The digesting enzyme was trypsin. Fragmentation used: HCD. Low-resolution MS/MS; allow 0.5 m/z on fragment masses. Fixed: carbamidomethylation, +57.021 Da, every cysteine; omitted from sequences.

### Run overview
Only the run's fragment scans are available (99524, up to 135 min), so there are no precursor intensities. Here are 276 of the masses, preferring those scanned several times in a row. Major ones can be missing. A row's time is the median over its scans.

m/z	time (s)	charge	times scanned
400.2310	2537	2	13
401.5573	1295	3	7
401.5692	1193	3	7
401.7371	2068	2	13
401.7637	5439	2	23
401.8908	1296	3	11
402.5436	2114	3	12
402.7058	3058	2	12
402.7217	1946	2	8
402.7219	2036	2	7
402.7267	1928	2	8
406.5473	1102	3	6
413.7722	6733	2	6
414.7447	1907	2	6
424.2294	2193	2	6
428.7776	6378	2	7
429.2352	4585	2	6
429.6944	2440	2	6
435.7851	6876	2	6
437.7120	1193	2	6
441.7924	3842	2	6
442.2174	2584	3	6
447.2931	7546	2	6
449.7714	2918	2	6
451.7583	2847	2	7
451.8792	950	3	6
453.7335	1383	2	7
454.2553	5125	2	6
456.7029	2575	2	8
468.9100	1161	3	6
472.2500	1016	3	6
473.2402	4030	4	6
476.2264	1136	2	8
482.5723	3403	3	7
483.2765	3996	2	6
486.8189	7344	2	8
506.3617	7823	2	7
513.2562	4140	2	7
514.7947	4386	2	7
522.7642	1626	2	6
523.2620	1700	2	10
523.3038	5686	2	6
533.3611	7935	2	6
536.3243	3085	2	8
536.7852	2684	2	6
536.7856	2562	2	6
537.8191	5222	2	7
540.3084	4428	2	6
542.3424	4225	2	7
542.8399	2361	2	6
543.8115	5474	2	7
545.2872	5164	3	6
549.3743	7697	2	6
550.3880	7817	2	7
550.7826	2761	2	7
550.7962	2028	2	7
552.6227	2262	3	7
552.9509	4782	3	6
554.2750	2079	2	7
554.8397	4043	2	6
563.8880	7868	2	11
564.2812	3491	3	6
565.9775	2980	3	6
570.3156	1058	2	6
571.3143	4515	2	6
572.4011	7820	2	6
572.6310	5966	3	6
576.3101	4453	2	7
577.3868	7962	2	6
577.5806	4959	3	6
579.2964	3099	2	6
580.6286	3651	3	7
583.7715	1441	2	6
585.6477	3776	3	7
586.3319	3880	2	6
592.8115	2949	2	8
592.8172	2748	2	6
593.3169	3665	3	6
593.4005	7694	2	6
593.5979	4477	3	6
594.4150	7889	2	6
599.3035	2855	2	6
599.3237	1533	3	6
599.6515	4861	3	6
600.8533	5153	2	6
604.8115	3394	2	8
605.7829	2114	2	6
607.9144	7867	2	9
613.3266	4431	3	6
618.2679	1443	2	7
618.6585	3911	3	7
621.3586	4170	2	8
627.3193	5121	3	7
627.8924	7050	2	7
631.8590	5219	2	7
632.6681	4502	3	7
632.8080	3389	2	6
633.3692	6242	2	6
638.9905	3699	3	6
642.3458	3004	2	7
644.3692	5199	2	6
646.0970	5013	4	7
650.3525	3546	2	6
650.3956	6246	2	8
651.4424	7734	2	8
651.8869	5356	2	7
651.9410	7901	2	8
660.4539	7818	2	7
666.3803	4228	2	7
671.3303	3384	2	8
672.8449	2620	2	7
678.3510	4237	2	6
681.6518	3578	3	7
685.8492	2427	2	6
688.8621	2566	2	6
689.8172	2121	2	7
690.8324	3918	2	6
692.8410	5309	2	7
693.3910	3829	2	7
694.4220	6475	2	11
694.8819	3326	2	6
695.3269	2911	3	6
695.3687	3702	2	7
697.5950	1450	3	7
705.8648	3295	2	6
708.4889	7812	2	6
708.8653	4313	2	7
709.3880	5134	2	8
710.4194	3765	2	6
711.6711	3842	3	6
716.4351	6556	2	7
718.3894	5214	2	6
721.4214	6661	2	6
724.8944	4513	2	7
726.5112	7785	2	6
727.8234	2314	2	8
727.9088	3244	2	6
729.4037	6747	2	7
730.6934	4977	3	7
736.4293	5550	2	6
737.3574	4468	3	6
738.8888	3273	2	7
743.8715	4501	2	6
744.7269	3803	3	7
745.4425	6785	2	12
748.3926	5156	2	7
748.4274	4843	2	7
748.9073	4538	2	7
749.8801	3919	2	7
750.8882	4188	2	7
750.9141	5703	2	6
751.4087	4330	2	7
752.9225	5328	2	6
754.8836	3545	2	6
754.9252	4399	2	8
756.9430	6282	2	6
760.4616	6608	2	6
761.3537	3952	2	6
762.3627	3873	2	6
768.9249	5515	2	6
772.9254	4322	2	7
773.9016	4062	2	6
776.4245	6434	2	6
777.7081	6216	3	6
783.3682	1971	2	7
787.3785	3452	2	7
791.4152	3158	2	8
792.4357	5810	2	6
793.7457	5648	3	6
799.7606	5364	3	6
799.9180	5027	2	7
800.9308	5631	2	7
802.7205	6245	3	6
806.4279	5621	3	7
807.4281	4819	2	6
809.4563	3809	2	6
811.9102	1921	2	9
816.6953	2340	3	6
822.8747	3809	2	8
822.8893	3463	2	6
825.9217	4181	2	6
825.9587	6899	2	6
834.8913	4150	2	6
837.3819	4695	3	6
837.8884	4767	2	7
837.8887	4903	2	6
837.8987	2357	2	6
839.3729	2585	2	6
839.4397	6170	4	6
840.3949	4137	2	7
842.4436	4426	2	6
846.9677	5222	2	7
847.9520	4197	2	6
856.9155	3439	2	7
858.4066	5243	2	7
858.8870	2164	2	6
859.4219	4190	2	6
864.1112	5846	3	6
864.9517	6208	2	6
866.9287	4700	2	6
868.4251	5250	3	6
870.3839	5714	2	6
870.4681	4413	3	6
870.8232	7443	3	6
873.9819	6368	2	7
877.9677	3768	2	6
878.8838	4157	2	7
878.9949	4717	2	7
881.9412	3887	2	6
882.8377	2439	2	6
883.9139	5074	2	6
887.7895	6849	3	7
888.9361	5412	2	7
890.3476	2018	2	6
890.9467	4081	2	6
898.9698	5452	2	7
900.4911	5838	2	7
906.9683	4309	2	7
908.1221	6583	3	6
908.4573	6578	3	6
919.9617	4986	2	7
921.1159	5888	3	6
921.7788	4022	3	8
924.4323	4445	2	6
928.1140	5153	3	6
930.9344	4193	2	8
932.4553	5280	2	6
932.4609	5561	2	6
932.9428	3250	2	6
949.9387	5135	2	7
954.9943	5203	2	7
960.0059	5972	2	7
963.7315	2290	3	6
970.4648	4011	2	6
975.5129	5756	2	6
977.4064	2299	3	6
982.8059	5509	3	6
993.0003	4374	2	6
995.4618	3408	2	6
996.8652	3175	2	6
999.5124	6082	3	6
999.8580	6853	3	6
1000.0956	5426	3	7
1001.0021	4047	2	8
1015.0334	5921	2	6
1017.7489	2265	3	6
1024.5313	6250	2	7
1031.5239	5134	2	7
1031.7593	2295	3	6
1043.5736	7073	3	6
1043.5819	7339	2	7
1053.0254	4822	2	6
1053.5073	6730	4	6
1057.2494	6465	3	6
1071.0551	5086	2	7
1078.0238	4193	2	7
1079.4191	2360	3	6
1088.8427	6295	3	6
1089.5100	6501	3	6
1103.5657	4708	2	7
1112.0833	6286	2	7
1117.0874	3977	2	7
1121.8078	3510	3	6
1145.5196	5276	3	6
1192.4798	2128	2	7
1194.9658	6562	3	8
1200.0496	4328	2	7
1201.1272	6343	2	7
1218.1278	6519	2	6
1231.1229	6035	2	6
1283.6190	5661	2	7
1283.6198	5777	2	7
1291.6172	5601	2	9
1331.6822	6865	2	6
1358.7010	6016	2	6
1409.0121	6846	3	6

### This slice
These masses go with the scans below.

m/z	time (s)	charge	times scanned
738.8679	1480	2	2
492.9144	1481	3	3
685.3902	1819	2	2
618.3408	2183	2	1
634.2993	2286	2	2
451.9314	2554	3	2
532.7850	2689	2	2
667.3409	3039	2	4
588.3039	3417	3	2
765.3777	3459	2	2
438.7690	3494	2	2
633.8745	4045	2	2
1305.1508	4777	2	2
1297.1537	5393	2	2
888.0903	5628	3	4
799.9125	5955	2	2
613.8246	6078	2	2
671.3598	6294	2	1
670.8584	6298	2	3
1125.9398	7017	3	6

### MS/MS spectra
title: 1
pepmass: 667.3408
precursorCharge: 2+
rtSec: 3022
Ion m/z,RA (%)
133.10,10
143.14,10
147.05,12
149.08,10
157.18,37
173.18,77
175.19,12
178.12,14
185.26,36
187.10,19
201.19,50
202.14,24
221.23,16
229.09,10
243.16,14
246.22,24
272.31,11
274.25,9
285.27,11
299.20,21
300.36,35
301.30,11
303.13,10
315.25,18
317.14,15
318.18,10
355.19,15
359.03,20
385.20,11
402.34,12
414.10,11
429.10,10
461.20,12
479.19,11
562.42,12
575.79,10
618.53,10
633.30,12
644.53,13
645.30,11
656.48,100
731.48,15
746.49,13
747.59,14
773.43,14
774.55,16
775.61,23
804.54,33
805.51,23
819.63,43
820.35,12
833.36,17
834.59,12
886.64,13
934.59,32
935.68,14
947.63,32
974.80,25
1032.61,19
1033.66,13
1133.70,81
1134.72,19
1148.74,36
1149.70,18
Peptide: TVGEQYPALEAR, probability 0.99
What each peak is: y1-H2O at 157.18, a2 at 173.18, y1 at 175.19, b2 at 201.19, y2 at 246.22, y6 at 656.48, b7 at 775.61, y7 at 819.63, y8 at 947.63, y10 at 1133.70, y10 13C at 1134.72

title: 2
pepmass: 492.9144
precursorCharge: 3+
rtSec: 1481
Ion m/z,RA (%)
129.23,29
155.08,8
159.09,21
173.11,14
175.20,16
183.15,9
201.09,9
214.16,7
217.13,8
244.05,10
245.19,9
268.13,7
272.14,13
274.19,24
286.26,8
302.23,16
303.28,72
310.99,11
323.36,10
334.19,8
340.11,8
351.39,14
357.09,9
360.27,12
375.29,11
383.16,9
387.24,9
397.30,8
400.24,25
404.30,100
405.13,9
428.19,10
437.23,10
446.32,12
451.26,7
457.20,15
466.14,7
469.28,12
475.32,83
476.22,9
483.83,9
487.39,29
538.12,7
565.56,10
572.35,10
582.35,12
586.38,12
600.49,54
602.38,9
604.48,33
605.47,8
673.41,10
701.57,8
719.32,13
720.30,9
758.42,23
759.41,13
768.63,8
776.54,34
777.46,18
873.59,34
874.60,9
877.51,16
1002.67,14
Peptide: KAAESLTGDEATGAR, probability 0.99
What each peak is: y1 at 175.20, b2-NH3 at 183.15, y3-NH3 at 286.26, y3 at 303.28, b7++ or y7-H2O++ at 351.39, y7++ at 360.27, y4-NH3 at 387.24, b4 at 400.24, y4 at 404.30, y4 13C at 405.13, b9++ at 437.23, b5-H2O at 469.28, y5 at 475.32, y5 13C at 476.22, b6-H2O at 582.35, y6-H2O at 586.38, b6 at 600.49, y6 at 604.48, y6 13C at 605.47, b7 at 701.57, y7 at 719.32, b8 at 758.42, b8 13C at 759.41, y8 at 776.54, y8 13C at 777.46, b9 at 873.59, b9 13C at 874.60, y9 at 877.51, b10 at 1002.67

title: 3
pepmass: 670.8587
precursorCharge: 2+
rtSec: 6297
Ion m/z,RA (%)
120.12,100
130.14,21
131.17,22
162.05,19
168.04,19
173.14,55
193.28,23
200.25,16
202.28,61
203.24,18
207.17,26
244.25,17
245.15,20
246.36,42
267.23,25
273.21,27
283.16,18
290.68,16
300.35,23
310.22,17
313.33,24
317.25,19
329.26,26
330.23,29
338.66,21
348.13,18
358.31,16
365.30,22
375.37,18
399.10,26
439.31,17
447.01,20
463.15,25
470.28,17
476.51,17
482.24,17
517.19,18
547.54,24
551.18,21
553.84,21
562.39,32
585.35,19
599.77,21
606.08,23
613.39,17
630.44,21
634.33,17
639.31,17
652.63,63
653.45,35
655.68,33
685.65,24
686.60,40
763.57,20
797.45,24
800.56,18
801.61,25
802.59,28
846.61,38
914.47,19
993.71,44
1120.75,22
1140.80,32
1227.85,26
Peptide: ISFFTDIAEAVK, probability 0.99
What each peak is: imm F at 120.12, a2 at 173.14, y2 at 246.36, y3-NH3 at 300.35, y3 at 317.25, y6 at 630.44, y8 at 846.61, y9 at 993.71, y10 at 1140.80, y11 at 1227.85

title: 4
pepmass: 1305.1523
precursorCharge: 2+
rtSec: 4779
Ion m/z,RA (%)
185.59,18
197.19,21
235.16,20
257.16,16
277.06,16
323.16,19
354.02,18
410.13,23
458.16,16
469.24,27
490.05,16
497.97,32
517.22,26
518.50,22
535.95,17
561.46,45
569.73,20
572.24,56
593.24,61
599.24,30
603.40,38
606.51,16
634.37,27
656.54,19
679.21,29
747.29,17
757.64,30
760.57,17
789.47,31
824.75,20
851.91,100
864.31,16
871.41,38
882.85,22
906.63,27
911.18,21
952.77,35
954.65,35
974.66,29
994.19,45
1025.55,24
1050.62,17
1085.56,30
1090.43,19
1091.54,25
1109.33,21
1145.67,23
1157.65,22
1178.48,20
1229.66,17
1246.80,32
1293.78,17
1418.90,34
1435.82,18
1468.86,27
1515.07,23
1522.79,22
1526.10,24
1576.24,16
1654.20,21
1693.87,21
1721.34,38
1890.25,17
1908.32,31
Peptide: VEM[Oxidation]NLVTSQGVGQSIGSVTITETDK, probability 0.90
What each peak is: y5 at 593.24, b5 at 603.40, y7-H2O at 789.47, y8 at 906.63, y19++ at 954.65, y10 at 1050.62, y11-H2O at 1145.67, b11-NH3 at 1157.65, y24-H2O++ at 1246.80, y14 at 1435.82, y19 at 1908.32

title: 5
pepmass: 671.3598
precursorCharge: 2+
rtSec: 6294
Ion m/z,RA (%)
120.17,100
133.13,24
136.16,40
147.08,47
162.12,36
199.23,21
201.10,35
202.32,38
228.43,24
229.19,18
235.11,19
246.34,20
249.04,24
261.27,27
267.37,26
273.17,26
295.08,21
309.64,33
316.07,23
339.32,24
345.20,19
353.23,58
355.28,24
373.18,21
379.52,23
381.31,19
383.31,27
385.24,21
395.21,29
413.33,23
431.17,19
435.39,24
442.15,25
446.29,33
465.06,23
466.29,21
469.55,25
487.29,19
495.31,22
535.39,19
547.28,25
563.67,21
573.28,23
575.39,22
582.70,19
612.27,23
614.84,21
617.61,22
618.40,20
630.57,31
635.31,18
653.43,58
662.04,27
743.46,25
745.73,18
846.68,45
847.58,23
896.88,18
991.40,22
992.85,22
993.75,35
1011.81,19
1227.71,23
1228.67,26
Peptide: ISFFTDIAEAVK at M+1, probability 0.99
What each peak is: imm F at 120.17, y1 at 147.08, b2 at 201.10, y2 at 246.34, y6++ at 316.07, y4 at 446.29, b4 at 495.31, y6 at 630.57, parent-H2O++ at 662.04, y7 at 745.73, y8 at 846.68, y8 13C at 847.58, y9 at 993.75, y11 at 1227.71

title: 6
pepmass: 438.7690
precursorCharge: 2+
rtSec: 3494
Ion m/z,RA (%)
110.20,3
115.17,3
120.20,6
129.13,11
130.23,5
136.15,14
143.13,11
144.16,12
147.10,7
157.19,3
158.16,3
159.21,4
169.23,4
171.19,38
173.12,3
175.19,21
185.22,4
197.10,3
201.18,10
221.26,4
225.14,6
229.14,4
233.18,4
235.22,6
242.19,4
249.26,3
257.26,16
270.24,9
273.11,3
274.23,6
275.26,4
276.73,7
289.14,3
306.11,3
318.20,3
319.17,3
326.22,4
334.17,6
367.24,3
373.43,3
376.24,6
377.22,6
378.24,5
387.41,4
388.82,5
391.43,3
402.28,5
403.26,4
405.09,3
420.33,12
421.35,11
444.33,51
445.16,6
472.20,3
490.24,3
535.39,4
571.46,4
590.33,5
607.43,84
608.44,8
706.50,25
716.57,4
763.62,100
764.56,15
Peptide: IGVYGIVR, probability 0.99
What each peak is: imm Y at 136.15, a2 at 143.13, y1-H2O at 157.19, y1-NH3 at 158.16, b2 at 171.19, y1 at 175.19, a3 at 242.19, y2-NH3 at 257.26, b3 at 270.24, y2 at 274.23, y3 at 387.41, y4 at 444.33, y4 13C at 445.16, b5 at 490.24, y5 at 607.43, y5 13C at 608.44, y6 at 706.50, y7 at 763.62, y7 13C at 764.56

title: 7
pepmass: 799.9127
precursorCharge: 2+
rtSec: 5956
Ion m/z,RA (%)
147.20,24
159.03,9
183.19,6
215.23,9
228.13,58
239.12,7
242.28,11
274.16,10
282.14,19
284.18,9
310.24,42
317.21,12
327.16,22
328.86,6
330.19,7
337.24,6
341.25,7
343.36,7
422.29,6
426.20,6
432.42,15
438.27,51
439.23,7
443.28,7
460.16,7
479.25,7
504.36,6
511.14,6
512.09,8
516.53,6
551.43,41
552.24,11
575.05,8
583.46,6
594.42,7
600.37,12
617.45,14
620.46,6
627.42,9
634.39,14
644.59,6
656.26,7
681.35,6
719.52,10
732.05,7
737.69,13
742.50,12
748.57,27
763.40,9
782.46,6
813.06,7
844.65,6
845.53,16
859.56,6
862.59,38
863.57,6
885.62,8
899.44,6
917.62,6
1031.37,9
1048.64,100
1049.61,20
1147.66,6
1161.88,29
Peptide: [Gln->pyro-Glu]-QVVQLWNNTTDAVK, probability 0.99
What each peak is: y1 at 147.20, imm W at 159.03, a2 at 183.19, y2-H2O at 228.13, a3 at 282.14, b3 at 310.24, y3 at 317.21, y4 at 432.42, b4 at 438.27, b4 13C at 439.23, b5 at 551.43, b5 13C at 552.24, y6-NH3 at 617.45, y6 at 634.39, b6-H2O at 719.52, b6 at 737.69, y7 at 748.57, y8-H2O at 844.65, y8-NH3 at 845.53, y8 at 862.59, y8 13C at 863.57, y9 at 1048.64, y10 at 1161.88

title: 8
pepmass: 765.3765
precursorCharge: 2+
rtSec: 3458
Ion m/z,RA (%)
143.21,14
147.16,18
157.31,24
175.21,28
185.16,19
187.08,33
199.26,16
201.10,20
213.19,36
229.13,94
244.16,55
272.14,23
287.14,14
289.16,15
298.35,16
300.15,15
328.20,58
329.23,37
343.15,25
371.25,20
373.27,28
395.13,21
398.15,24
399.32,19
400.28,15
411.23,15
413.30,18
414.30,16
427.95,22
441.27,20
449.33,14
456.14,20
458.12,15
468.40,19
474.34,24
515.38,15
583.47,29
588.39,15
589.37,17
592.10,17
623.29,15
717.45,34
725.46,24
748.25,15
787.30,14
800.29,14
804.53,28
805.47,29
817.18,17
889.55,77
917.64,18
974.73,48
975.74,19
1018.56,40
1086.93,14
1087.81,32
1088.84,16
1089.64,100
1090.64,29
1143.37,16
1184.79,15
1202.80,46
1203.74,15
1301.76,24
Peptide: VEVIAEGDEDALNR, probability 0.99
What each peak is: y1-H2O at 157.31, y1 at 175.21, a2 at 201.10, b2 at 229.13, y2-NH3 at 272.14, y2 at 289.16, a3 at 300.15, b3 at 328.20, a4 at 413.30, b4 at 441.27, y5 at 588.39, b6-H2O at 623.29, y6 at 717.45, y8 at 889.55, y9 at 1018.56, y10 at 1089.64, y10 13C at 1090.64, y11 at 1202.80, y11 13C at 1203.74, y12 at 1301.76

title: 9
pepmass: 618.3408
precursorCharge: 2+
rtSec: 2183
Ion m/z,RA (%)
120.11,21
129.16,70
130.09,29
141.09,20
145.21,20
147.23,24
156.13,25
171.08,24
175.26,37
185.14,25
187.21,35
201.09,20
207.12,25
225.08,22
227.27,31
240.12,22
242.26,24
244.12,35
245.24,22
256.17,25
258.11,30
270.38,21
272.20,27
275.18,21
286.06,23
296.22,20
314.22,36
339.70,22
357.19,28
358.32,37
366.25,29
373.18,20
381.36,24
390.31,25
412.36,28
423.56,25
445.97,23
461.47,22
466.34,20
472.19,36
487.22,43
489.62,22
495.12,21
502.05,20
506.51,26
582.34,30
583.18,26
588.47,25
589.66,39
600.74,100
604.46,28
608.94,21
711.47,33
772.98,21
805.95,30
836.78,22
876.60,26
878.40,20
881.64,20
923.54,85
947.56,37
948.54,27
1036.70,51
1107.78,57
Peptide: KALSGEQFVTR, probability 0.99
What each peak is: imm F at 120.11, y1 at 175.26, b3-NH3 at 296.22, y6++ at 390.31, y7 at 836.78, y8 at 923.54, y9 at 1036.70, y10 at 1107.78

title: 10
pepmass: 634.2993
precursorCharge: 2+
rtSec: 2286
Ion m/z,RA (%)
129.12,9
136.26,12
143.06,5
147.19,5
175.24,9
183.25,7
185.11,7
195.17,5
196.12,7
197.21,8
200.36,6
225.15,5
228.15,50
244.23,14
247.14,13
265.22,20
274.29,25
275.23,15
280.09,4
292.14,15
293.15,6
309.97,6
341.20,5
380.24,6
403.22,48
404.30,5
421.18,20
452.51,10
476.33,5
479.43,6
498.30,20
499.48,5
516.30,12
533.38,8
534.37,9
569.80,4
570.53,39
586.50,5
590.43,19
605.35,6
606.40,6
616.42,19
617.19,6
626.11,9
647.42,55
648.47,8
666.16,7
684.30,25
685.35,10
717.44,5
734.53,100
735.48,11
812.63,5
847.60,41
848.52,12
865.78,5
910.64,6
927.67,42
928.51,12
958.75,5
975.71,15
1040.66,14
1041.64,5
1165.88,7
Peptide: EYQLSGGGSDVR, probability 0.99
What each peak is: imm Y at 136.26, y1 at 175.24, a2 at 265.22, y2 at 274.29, b3-H2O at 403.22, b3 at 421.18, y4 at 476.33, b4-H2O or y5-NH3 at 516.30, y5 at 533.38, b4 at 534.37, y6 at 590.43, y7 at 647.42, y7 13C at 648.47, y8 at 734.53, b7 at 735.48, y9 at 847.60, y9 13C at 848.52, y10 at 975.71

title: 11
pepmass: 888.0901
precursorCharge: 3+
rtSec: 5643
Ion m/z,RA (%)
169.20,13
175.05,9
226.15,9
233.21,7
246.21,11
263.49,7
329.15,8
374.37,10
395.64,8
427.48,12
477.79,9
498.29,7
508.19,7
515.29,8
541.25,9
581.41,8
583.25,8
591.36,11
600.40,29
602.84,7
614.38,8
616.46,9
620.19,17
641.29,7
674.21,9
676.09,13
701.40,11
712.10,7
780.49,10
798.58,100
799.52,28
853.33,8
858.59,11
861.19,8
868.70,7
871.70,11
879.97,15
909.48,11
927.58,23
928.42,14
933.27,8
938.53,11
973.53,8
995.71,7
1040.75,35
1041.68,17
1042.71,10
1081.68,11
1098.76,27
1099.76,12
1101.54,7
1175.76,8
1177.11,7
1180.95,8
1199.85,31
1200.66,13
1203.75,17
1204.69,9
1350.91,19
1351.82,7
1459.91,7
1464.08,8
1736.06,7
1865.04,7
Peptide: ADLTHAGNFLYM[Oxidation]LTGNEPTPEQAR, probability 0.99
What each peak is: b2-H2O at 169.20, y1 at 175.05, y2 at 246.21, y3 at 374.37, a6 at 581.41, b6-H2O at 591.36, y5 at 600.40, b12++ at 676.09, y6 at 701.40, b8 at 780.49, y7 at 798.58, y7 13C at 799.52, b9-H2O or y8-H2O at 909.48, y8 or b9 at 927.58, b17++ or y16-H2O++ at 933.27, b10 at 1040.75, y10-NH3 at 1081.68, y10 at 1098.76, y10 13C at 1099.76, a11 at 1175.76, y11 at 1199.85, y11 13C at 1200.66, b11 at 1203.75, b11 13C at 1204.69, b12 at 1350.91, b12 13C at 1351.82, y13 at 1459.91, b13 at 1464.08, b17 at 1865.04

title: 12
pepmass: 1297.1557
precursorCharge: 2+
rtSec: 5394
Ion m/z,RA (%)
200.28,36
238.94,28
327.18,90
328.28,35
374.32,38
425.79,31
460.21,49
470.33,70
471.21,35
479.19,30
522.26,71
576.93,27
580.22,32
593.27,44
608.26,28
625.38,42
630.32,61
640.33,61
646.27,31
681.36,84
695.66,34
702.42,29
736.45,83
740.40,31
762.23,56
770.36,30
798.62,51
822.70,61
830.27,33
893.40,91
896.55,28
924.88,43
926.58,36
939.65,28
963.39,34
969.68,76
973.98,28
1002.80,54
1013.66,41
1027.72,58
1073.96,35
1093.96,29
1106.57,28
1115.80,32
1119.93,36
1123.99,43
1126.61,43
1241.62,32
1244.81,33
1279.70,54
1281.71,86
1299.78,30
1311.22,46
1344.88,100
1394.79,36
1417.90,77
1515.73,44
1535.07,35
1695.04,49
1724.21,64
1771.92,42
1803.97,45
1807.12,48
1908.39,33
Peptide: VEMNLVTSQGVGQSIGSVTITETDK, probability 0.90
What each peak is: y5 at 593.27, b7-NH3 at 770.36, y15 at 1535.07, y18 at 1807.12

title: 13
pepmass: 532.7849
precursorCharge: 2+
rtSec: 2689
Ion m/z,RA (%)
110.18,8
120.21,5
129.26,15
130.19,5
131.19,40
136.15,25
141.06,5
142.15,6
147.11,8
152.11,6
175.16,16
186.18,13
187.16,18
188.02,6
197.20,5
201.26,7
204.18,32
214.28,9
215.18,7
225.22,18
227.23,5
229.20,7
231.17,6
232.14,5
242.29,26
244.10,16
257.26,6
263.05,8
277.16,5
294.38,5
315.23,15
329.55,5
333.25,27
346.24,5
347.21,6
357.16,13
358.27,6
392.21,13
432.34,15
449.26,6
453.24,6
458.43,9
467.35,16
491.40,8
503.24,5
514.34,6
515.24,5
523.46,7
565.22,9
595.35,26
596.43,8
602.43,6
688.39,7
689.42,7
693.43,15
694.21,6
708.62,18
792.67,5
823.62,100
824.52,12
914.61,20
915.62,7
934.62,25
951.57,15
Peptide: LQDIYVEGK, probability 0.99
What each peak is: y1-H2O at 129.26, imm Y at 136.15, y1 at 147.11, y2-H2O at 186.18, y2-NH3 at 187.16, y2 at 204.18, a2 at 214.28, b2-NH3 at 225.22, b2 at 242.29, y3-H2O at 315.23, y3 at 333.25, b3 at 357.16, y4 at 432.34, b4-NH3 at 453.24, y8-H2O++ at 467.35, y5 at 595.35, y5 13C at 596.43, y6 at 708.62, y7 at 823.62, y7 13C at 824.52, y8-NH3 at 934.62, y8 at 951.57

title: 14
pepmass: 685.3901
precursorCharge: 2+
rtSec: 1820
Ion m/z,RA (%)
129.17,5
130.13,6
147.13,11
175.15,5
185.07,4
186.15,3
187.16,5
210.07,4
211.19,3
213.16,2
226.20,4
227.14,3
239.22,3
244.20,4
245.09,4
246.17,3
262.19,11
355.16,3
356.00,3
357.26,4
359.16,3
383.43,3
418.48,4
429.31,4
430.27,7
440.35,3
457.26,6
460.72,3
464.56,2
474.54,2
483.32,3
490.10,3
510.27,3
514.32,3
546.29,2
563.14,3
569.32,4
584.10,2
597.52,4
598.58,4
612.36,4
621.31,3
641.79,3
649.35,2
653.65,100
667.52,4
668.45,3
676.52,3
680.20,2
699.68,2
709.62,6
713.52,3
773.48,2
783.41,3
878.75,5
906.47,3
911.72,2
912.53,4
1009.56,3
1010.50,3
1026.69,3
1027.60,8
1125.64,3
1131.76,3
Peptide: LVNNRPIVAAM[Oxidation]R, probability 0.90
What each peak is: y1 at 175.15, a2 at 185.07, b2 at 213.16, y5-NH3 at 546.29, a5 at 569.32, b5 at 597.52, y7 at 773.48, b8 at 906.47, y8-NH3 at 912.53

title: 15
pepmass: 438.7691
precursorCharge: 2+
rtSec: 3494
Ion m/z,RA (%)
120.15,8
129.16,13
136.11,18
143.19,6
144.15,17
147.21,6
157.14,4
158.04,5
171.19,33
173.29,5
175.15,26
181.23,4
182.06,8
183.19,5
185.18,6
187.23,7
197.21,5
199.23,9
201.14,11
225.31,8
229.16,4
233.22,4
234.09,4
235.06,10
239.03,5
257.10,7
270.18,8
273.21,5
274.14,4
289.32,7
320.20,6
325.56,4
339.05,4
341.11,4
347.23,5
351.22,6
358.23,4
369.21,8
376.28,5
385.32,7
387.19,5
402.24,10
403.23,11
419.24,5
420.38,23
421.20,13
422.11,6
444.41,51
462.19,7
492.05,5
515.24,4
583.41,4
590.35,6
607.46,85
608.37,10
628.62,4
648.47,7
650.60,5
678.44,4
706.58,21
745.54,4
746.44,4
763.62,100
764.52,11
Same precursor as scan 6 and at about the same time. Shared peaks include scan 6's b2, b3, y1, y4, y5, y6 and y7.
Peptide: IGVYGIVR, probability 0.99
What each peak is: imm Y at 136.11, a2 at 143.19, b2 at 171.19, y1 at 175.15, b3 at 270.18, y3-H2O at 369.21, y4 at 444.41, y5 at 607.46, y5 13C at 608.37, y6 at 706.58, y7 at 763.62, y7 13C at 764.52

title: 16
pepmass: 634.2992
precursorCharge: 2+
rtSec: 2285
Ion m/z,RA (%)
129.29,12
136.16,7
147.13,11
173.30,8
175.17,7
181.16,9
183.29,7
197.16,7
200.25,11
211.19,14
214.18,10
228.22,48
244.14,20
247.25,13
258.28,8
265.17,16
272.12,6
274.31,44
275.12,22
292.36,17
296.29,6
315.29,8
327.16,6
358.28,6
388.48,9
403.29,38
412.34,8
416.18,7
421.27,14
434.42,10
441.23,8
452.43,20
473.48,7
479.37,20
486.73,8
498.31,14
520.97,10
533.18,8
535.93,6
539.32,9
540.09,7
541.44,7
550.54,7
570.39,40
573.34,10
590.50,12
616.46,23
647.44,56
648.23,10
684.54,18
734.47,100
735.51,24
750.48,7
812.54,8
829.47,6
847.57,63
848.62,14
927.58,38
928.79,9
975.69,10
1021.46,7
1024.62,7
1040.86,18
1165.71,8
The same precursor as scan 10 and at about the same time. Shared peaks include that scan's b3, y1, y2, y6, y7, y8, y9 and y10.
Peptide: EYQLSGGGSDVR, probability 0.99
What each peak is: imm Y at 136.16, y1 at 175.17, a2 at 265.17, y2 at 274.31, y7-H2O++ at 315.29, b3-H2O at 403.29, b3 at 421.27, y10-H2O++ at 479.37, y6-NH3 at 573.34, y6 at 590.50, y7 at 647.44, y8 at 734.47, y9-H2O at 829.47, y9 at 847.57, y9 13C at 848.62, y10 at 975.69

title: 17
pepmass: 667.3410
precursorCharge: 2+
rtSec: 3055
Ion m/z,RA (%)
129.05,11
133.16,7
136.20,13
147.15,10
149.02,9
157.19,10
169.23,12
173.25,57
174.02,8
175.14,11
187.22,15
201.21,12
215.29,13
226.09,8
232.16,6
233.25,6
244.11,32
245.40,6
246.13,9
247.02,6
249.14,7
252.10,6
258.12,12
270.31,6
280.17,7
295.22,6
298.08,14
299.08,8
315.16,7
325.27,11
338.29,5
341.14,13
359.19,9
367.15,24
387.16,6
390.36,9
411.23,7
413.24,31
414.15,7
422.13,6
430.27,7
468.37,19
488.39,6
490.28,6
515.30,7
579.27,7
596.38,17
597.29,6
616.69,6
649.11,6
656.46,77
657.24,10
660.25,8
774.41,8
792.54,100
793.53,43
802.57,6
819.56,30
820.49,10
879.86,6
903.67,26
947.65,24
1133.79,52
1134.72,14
Same precursor as scan 1. Shared peaks include scan 1's b2, y1, y2, y6, y7, y8 and y10.
Peptide: TVGEQYPALEAR, probability 0.99
What each peak is: imm Y at 136.20, y1-H2O at 157.19, a2 at 173.25, y1 at 175.14, b2 at 201.21, y2 at 246.13, b3 at 258.12, a4 at 359.19, b4 at 387.16, y4 at 488.39, b5 at 515.30, y6 at 656.46, b6-H2O at 660.25, y7-NH3 at 802.57, y7 at 819.56, y7 13C at 820.49, y8 at 947.65, y10 at 1133.79, y10 13C at 1134.72

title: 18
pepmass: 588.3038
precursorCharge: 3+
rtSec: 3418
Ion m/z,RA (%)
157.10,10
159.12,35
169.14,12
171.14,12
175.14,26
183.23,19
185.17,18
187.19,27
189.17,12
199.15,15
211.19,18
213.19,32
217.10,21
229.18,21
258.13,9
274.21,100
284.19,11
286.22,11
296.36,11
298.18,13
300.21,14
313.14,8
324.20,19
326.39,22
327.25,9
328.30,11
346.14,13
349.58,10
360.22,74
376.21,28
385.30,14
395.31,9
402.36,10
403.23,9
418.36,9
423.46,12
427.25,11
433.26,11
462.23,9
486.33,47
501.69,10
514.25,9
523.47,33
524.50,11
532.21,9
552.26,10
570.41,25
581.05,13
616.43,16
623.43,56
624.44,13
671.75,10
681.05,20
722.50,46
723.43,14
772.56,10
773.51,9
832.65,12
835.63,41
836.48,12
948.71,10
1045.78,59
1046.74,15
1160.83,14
Peptide: VSSEEADPILVHPDVR, probability 0.99
What each peak is: a2 at 159.12, b2-H2O at 169.14, y1 at 175.14, b2 at 187.19, b3 or y2 at 274.21, y9+++ at 349.58, b4-H2O at 385.30, y7++ at 418.36, y4 at 486.33, b5-H2O at 514.25, y9++ at 523.47, b5 at 532.21, y10++ at 581.05, y11++ at 616.43, y5 at 623.43, y5 13C at 624.44, y12++ at 681.05, y6 at 722.50, y6 13C at 723.43, y15++ at 832.65, y7 at 835.63, y7 13C at 836.48, y8 at 948.71, y9 at 1045.78, y9 13C at 1046.74, y10 at 1160.83

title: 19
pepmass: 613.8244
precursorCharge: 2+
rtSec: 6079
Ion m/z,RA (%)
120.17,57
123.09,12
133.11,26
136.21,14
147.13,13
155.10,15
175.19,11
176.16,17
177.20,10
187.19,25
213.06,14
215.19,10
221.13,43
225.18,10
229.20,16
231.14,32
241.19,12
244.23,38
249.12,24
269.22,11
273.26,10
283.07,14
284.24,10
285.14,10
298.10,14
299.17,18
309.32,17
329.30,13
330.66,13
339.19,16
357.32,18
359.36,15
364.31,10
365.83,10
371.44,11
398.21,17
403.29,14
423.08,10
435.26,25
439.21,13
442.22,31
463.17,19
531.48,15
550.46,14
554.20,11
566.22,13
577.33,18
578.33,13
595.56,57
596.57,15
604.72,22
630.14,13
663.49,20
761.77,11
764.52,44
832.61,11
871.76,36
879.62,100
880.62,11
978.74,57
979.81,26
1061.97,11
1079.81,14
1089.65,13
Peptide: FTVDTLDFLR, probability 0.99
What each peak is: y1 at 175.19, a2 at 221.13, b2-H2O at 231.14, b2 at 249.12, y3 or a4 at 435.26, b4 at 463.17, y4 at 550.46, y5 at 663.49, y6 at 764.52, y7 at 879.62, y7 13C at 880.62, y8 at 978.74, y8 13C at 979.81, y9 at 1079.81

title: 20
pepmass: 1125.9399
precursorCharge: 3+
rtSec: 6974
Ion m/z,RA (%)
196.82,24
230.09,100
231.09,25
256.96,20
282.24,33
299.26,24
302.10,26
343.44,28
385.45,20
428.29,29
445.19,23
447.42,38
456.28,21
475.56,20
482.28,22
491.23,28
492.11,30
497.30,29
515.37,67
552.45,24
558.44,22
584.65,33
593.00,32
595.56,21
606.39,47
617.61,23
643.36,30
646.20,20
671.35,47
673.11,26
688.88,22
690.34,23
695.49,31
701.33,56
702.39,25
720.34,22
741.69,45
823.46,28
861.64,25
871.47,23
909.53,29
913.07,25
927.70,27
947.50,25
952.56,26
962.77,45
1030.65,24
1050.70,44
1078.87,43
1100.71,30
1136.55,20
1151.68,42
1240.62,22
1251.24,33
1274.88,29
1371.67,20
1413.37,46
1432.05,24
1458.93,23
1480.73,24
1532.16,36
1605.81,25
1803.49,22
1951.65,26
Peptide: not identified

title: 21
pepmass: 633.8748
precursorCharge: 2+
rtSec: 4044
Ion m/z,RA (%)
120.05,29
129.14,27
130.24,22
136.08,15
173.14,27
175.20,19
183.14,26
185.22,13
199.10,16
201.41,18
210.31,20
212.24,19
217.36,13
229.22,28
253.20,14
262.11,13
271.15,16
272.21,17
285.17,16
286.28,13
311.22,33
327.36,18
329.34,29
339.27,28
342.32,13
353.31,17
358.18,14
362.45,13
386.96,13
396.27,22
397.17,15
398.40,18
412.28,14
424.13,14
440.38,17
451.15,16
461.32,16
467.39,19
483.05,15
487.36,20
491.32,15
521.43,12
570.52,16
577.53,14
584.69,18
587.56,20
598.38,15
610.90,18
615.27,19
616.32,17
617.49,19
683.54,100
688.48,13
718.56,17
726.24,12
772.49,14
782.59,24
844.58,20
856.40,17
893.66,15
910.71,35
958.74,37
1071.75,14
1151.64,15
Peptide: EAGVQVPVVGLAK, probability 0.90
What each peak is: y1-H2O at 129.14, a2 at 173.14, b2-H2O at 183.14, a4 at 329.34, b4-H2O at 339.27, y7++ at 342.32, b5-H2O at 467.39, y5 at 487.36, y7 at 683.54, y8 at 782.59, y9-NH3 at 893.66, y9 at 910.71

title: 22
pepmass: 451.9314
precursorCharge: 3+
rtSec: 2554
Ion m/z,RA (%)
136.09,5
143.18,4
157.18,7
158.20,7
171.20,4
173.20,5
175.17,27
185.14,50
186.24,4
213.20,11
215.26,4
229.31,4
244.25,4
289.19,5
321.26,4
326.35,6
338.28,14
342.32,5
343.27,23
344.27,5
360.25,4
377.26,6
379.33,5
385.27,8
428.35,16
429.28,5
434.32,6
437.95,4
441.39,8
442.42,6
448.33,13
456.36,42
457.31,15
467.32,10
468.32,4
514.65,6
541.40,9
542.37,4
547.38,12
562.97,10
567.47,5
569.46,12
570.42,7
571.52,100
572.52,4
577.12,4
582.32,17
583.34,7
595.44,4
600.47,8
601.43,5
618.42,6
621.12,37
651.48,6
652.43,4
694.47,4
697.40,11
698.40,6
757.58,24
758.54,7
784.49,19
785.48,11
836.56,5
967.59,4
Against scan 14, this peptide measures about 15.99 Da lighter. Shared peaks include that scan's b2 and y1. Moved by the same mass: that scan's y7 to 757.58.
Peptide: LVNNRPIVAAMR, probability 0.99
What each peak is: y1-H2O at 157.18, y1-NH3 at 158.20, y1 at 175.17, a2 at 185.14, b2 at 213.20, y2-NH3 at 289.19, y9+++ at 343.27, y3-NH3 at 360.25, y3 at 377.26, y7++ at 379.33, b4 at 441.39, y4 at 448.33, y5 at 547.38, a5 at 569.46, y10++ at 571.52, y11++ at 621.12, b6 at 694.47, y7 at 757.58, y7 13C at 758.54

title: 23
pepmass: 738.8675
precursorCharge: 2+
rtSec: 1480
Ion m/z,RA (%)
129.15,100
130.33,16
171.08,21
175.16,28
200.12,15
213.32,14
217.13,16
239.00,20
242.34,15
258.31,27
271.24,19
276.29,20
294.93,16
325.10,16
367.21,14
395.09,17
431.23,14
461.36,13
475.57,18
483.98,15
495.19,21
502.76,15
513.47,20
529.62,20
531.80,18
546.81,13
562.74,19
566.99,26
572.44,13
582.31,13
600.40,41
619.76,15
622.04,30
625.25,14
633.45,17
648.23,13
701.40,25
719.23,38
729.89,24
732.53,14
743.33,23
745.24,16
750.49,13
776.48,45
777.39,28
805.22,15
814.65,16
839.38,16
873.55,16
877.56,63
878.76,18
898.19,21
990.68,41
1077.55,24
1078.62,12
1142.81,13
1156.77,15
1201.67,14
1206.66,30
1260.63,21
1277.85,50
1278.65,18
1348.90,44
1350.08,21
Same neutral mass as scan 2, at another charge and at about the same time. Recurring here: that scan's b6, b7, b9, y1, y5, y7, y8 and y9.
Peptide: KAAESLTGDEATGAR, probability 0.99
What each peak is: y1 at 175.16, b2 at 200.12, b3 at 271.24, y5 at 475.57, a6 at 572.44, b6-H2O at 582.31, b6 at 600.40, b7 at 701.40, y7 at 719.23, parent-H2O++ at 729.89, y8 at 776.48, y8 13C at 777.39, b9 at 873.55, y9 at 877.56, y9 13C at 878.76, y10 at 990.68, y11 at 1077.55, y11 13C at 1078.62, b12-H2O at 1156.77, y12 at 1206.66, y13-NH3 at 1260.63, y13 at 1277.85, y13 13C at 1278.65, y14 at 1348.90, y14 13C at 1350.08

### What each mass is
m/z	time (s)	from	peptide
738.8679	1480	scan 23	KAAESLTGDEATGAR
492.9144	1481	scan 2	KAAESLTGDEATGAR
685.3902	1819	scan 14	LVNNRPIVAAM[Oxidation]R
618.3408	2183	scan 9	KALSGEQFVTR
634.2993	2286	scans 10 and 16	EYQLSGGGSDVR
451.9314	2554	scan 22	LVNNRPIVAAMR
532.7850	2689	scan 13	LQDIYVEGK
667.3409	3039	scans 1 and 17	TVGEQYPALEAR
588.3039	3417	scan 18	VSSEEADPILVHPDVR
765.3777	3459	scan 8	VEVIAEGDEDALNR
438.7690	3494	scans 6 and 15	IGVYGIVR
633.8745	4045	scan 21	EAGVQVPVVGLAK
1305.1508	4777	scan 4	VEM[Oxidation]NLVTSQGVGQSIGSVTITETDK
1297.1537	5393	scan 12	VEMNLVTSQGVGQSIGSVTITETDK
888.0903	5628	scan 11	ADLTHAGNFLYM[Oxidation]LTGNEPTPEQAR
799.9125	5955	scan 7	[Gln->pyro-Glu]-QVVQLWNNTTDAVK
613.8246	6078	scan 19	FTVDTLDFLR
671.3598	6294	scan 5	ISFFTDIAEAVK at M+1
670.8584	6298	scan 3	ISFFTDIAEAVK
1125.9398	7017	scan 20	unlabelled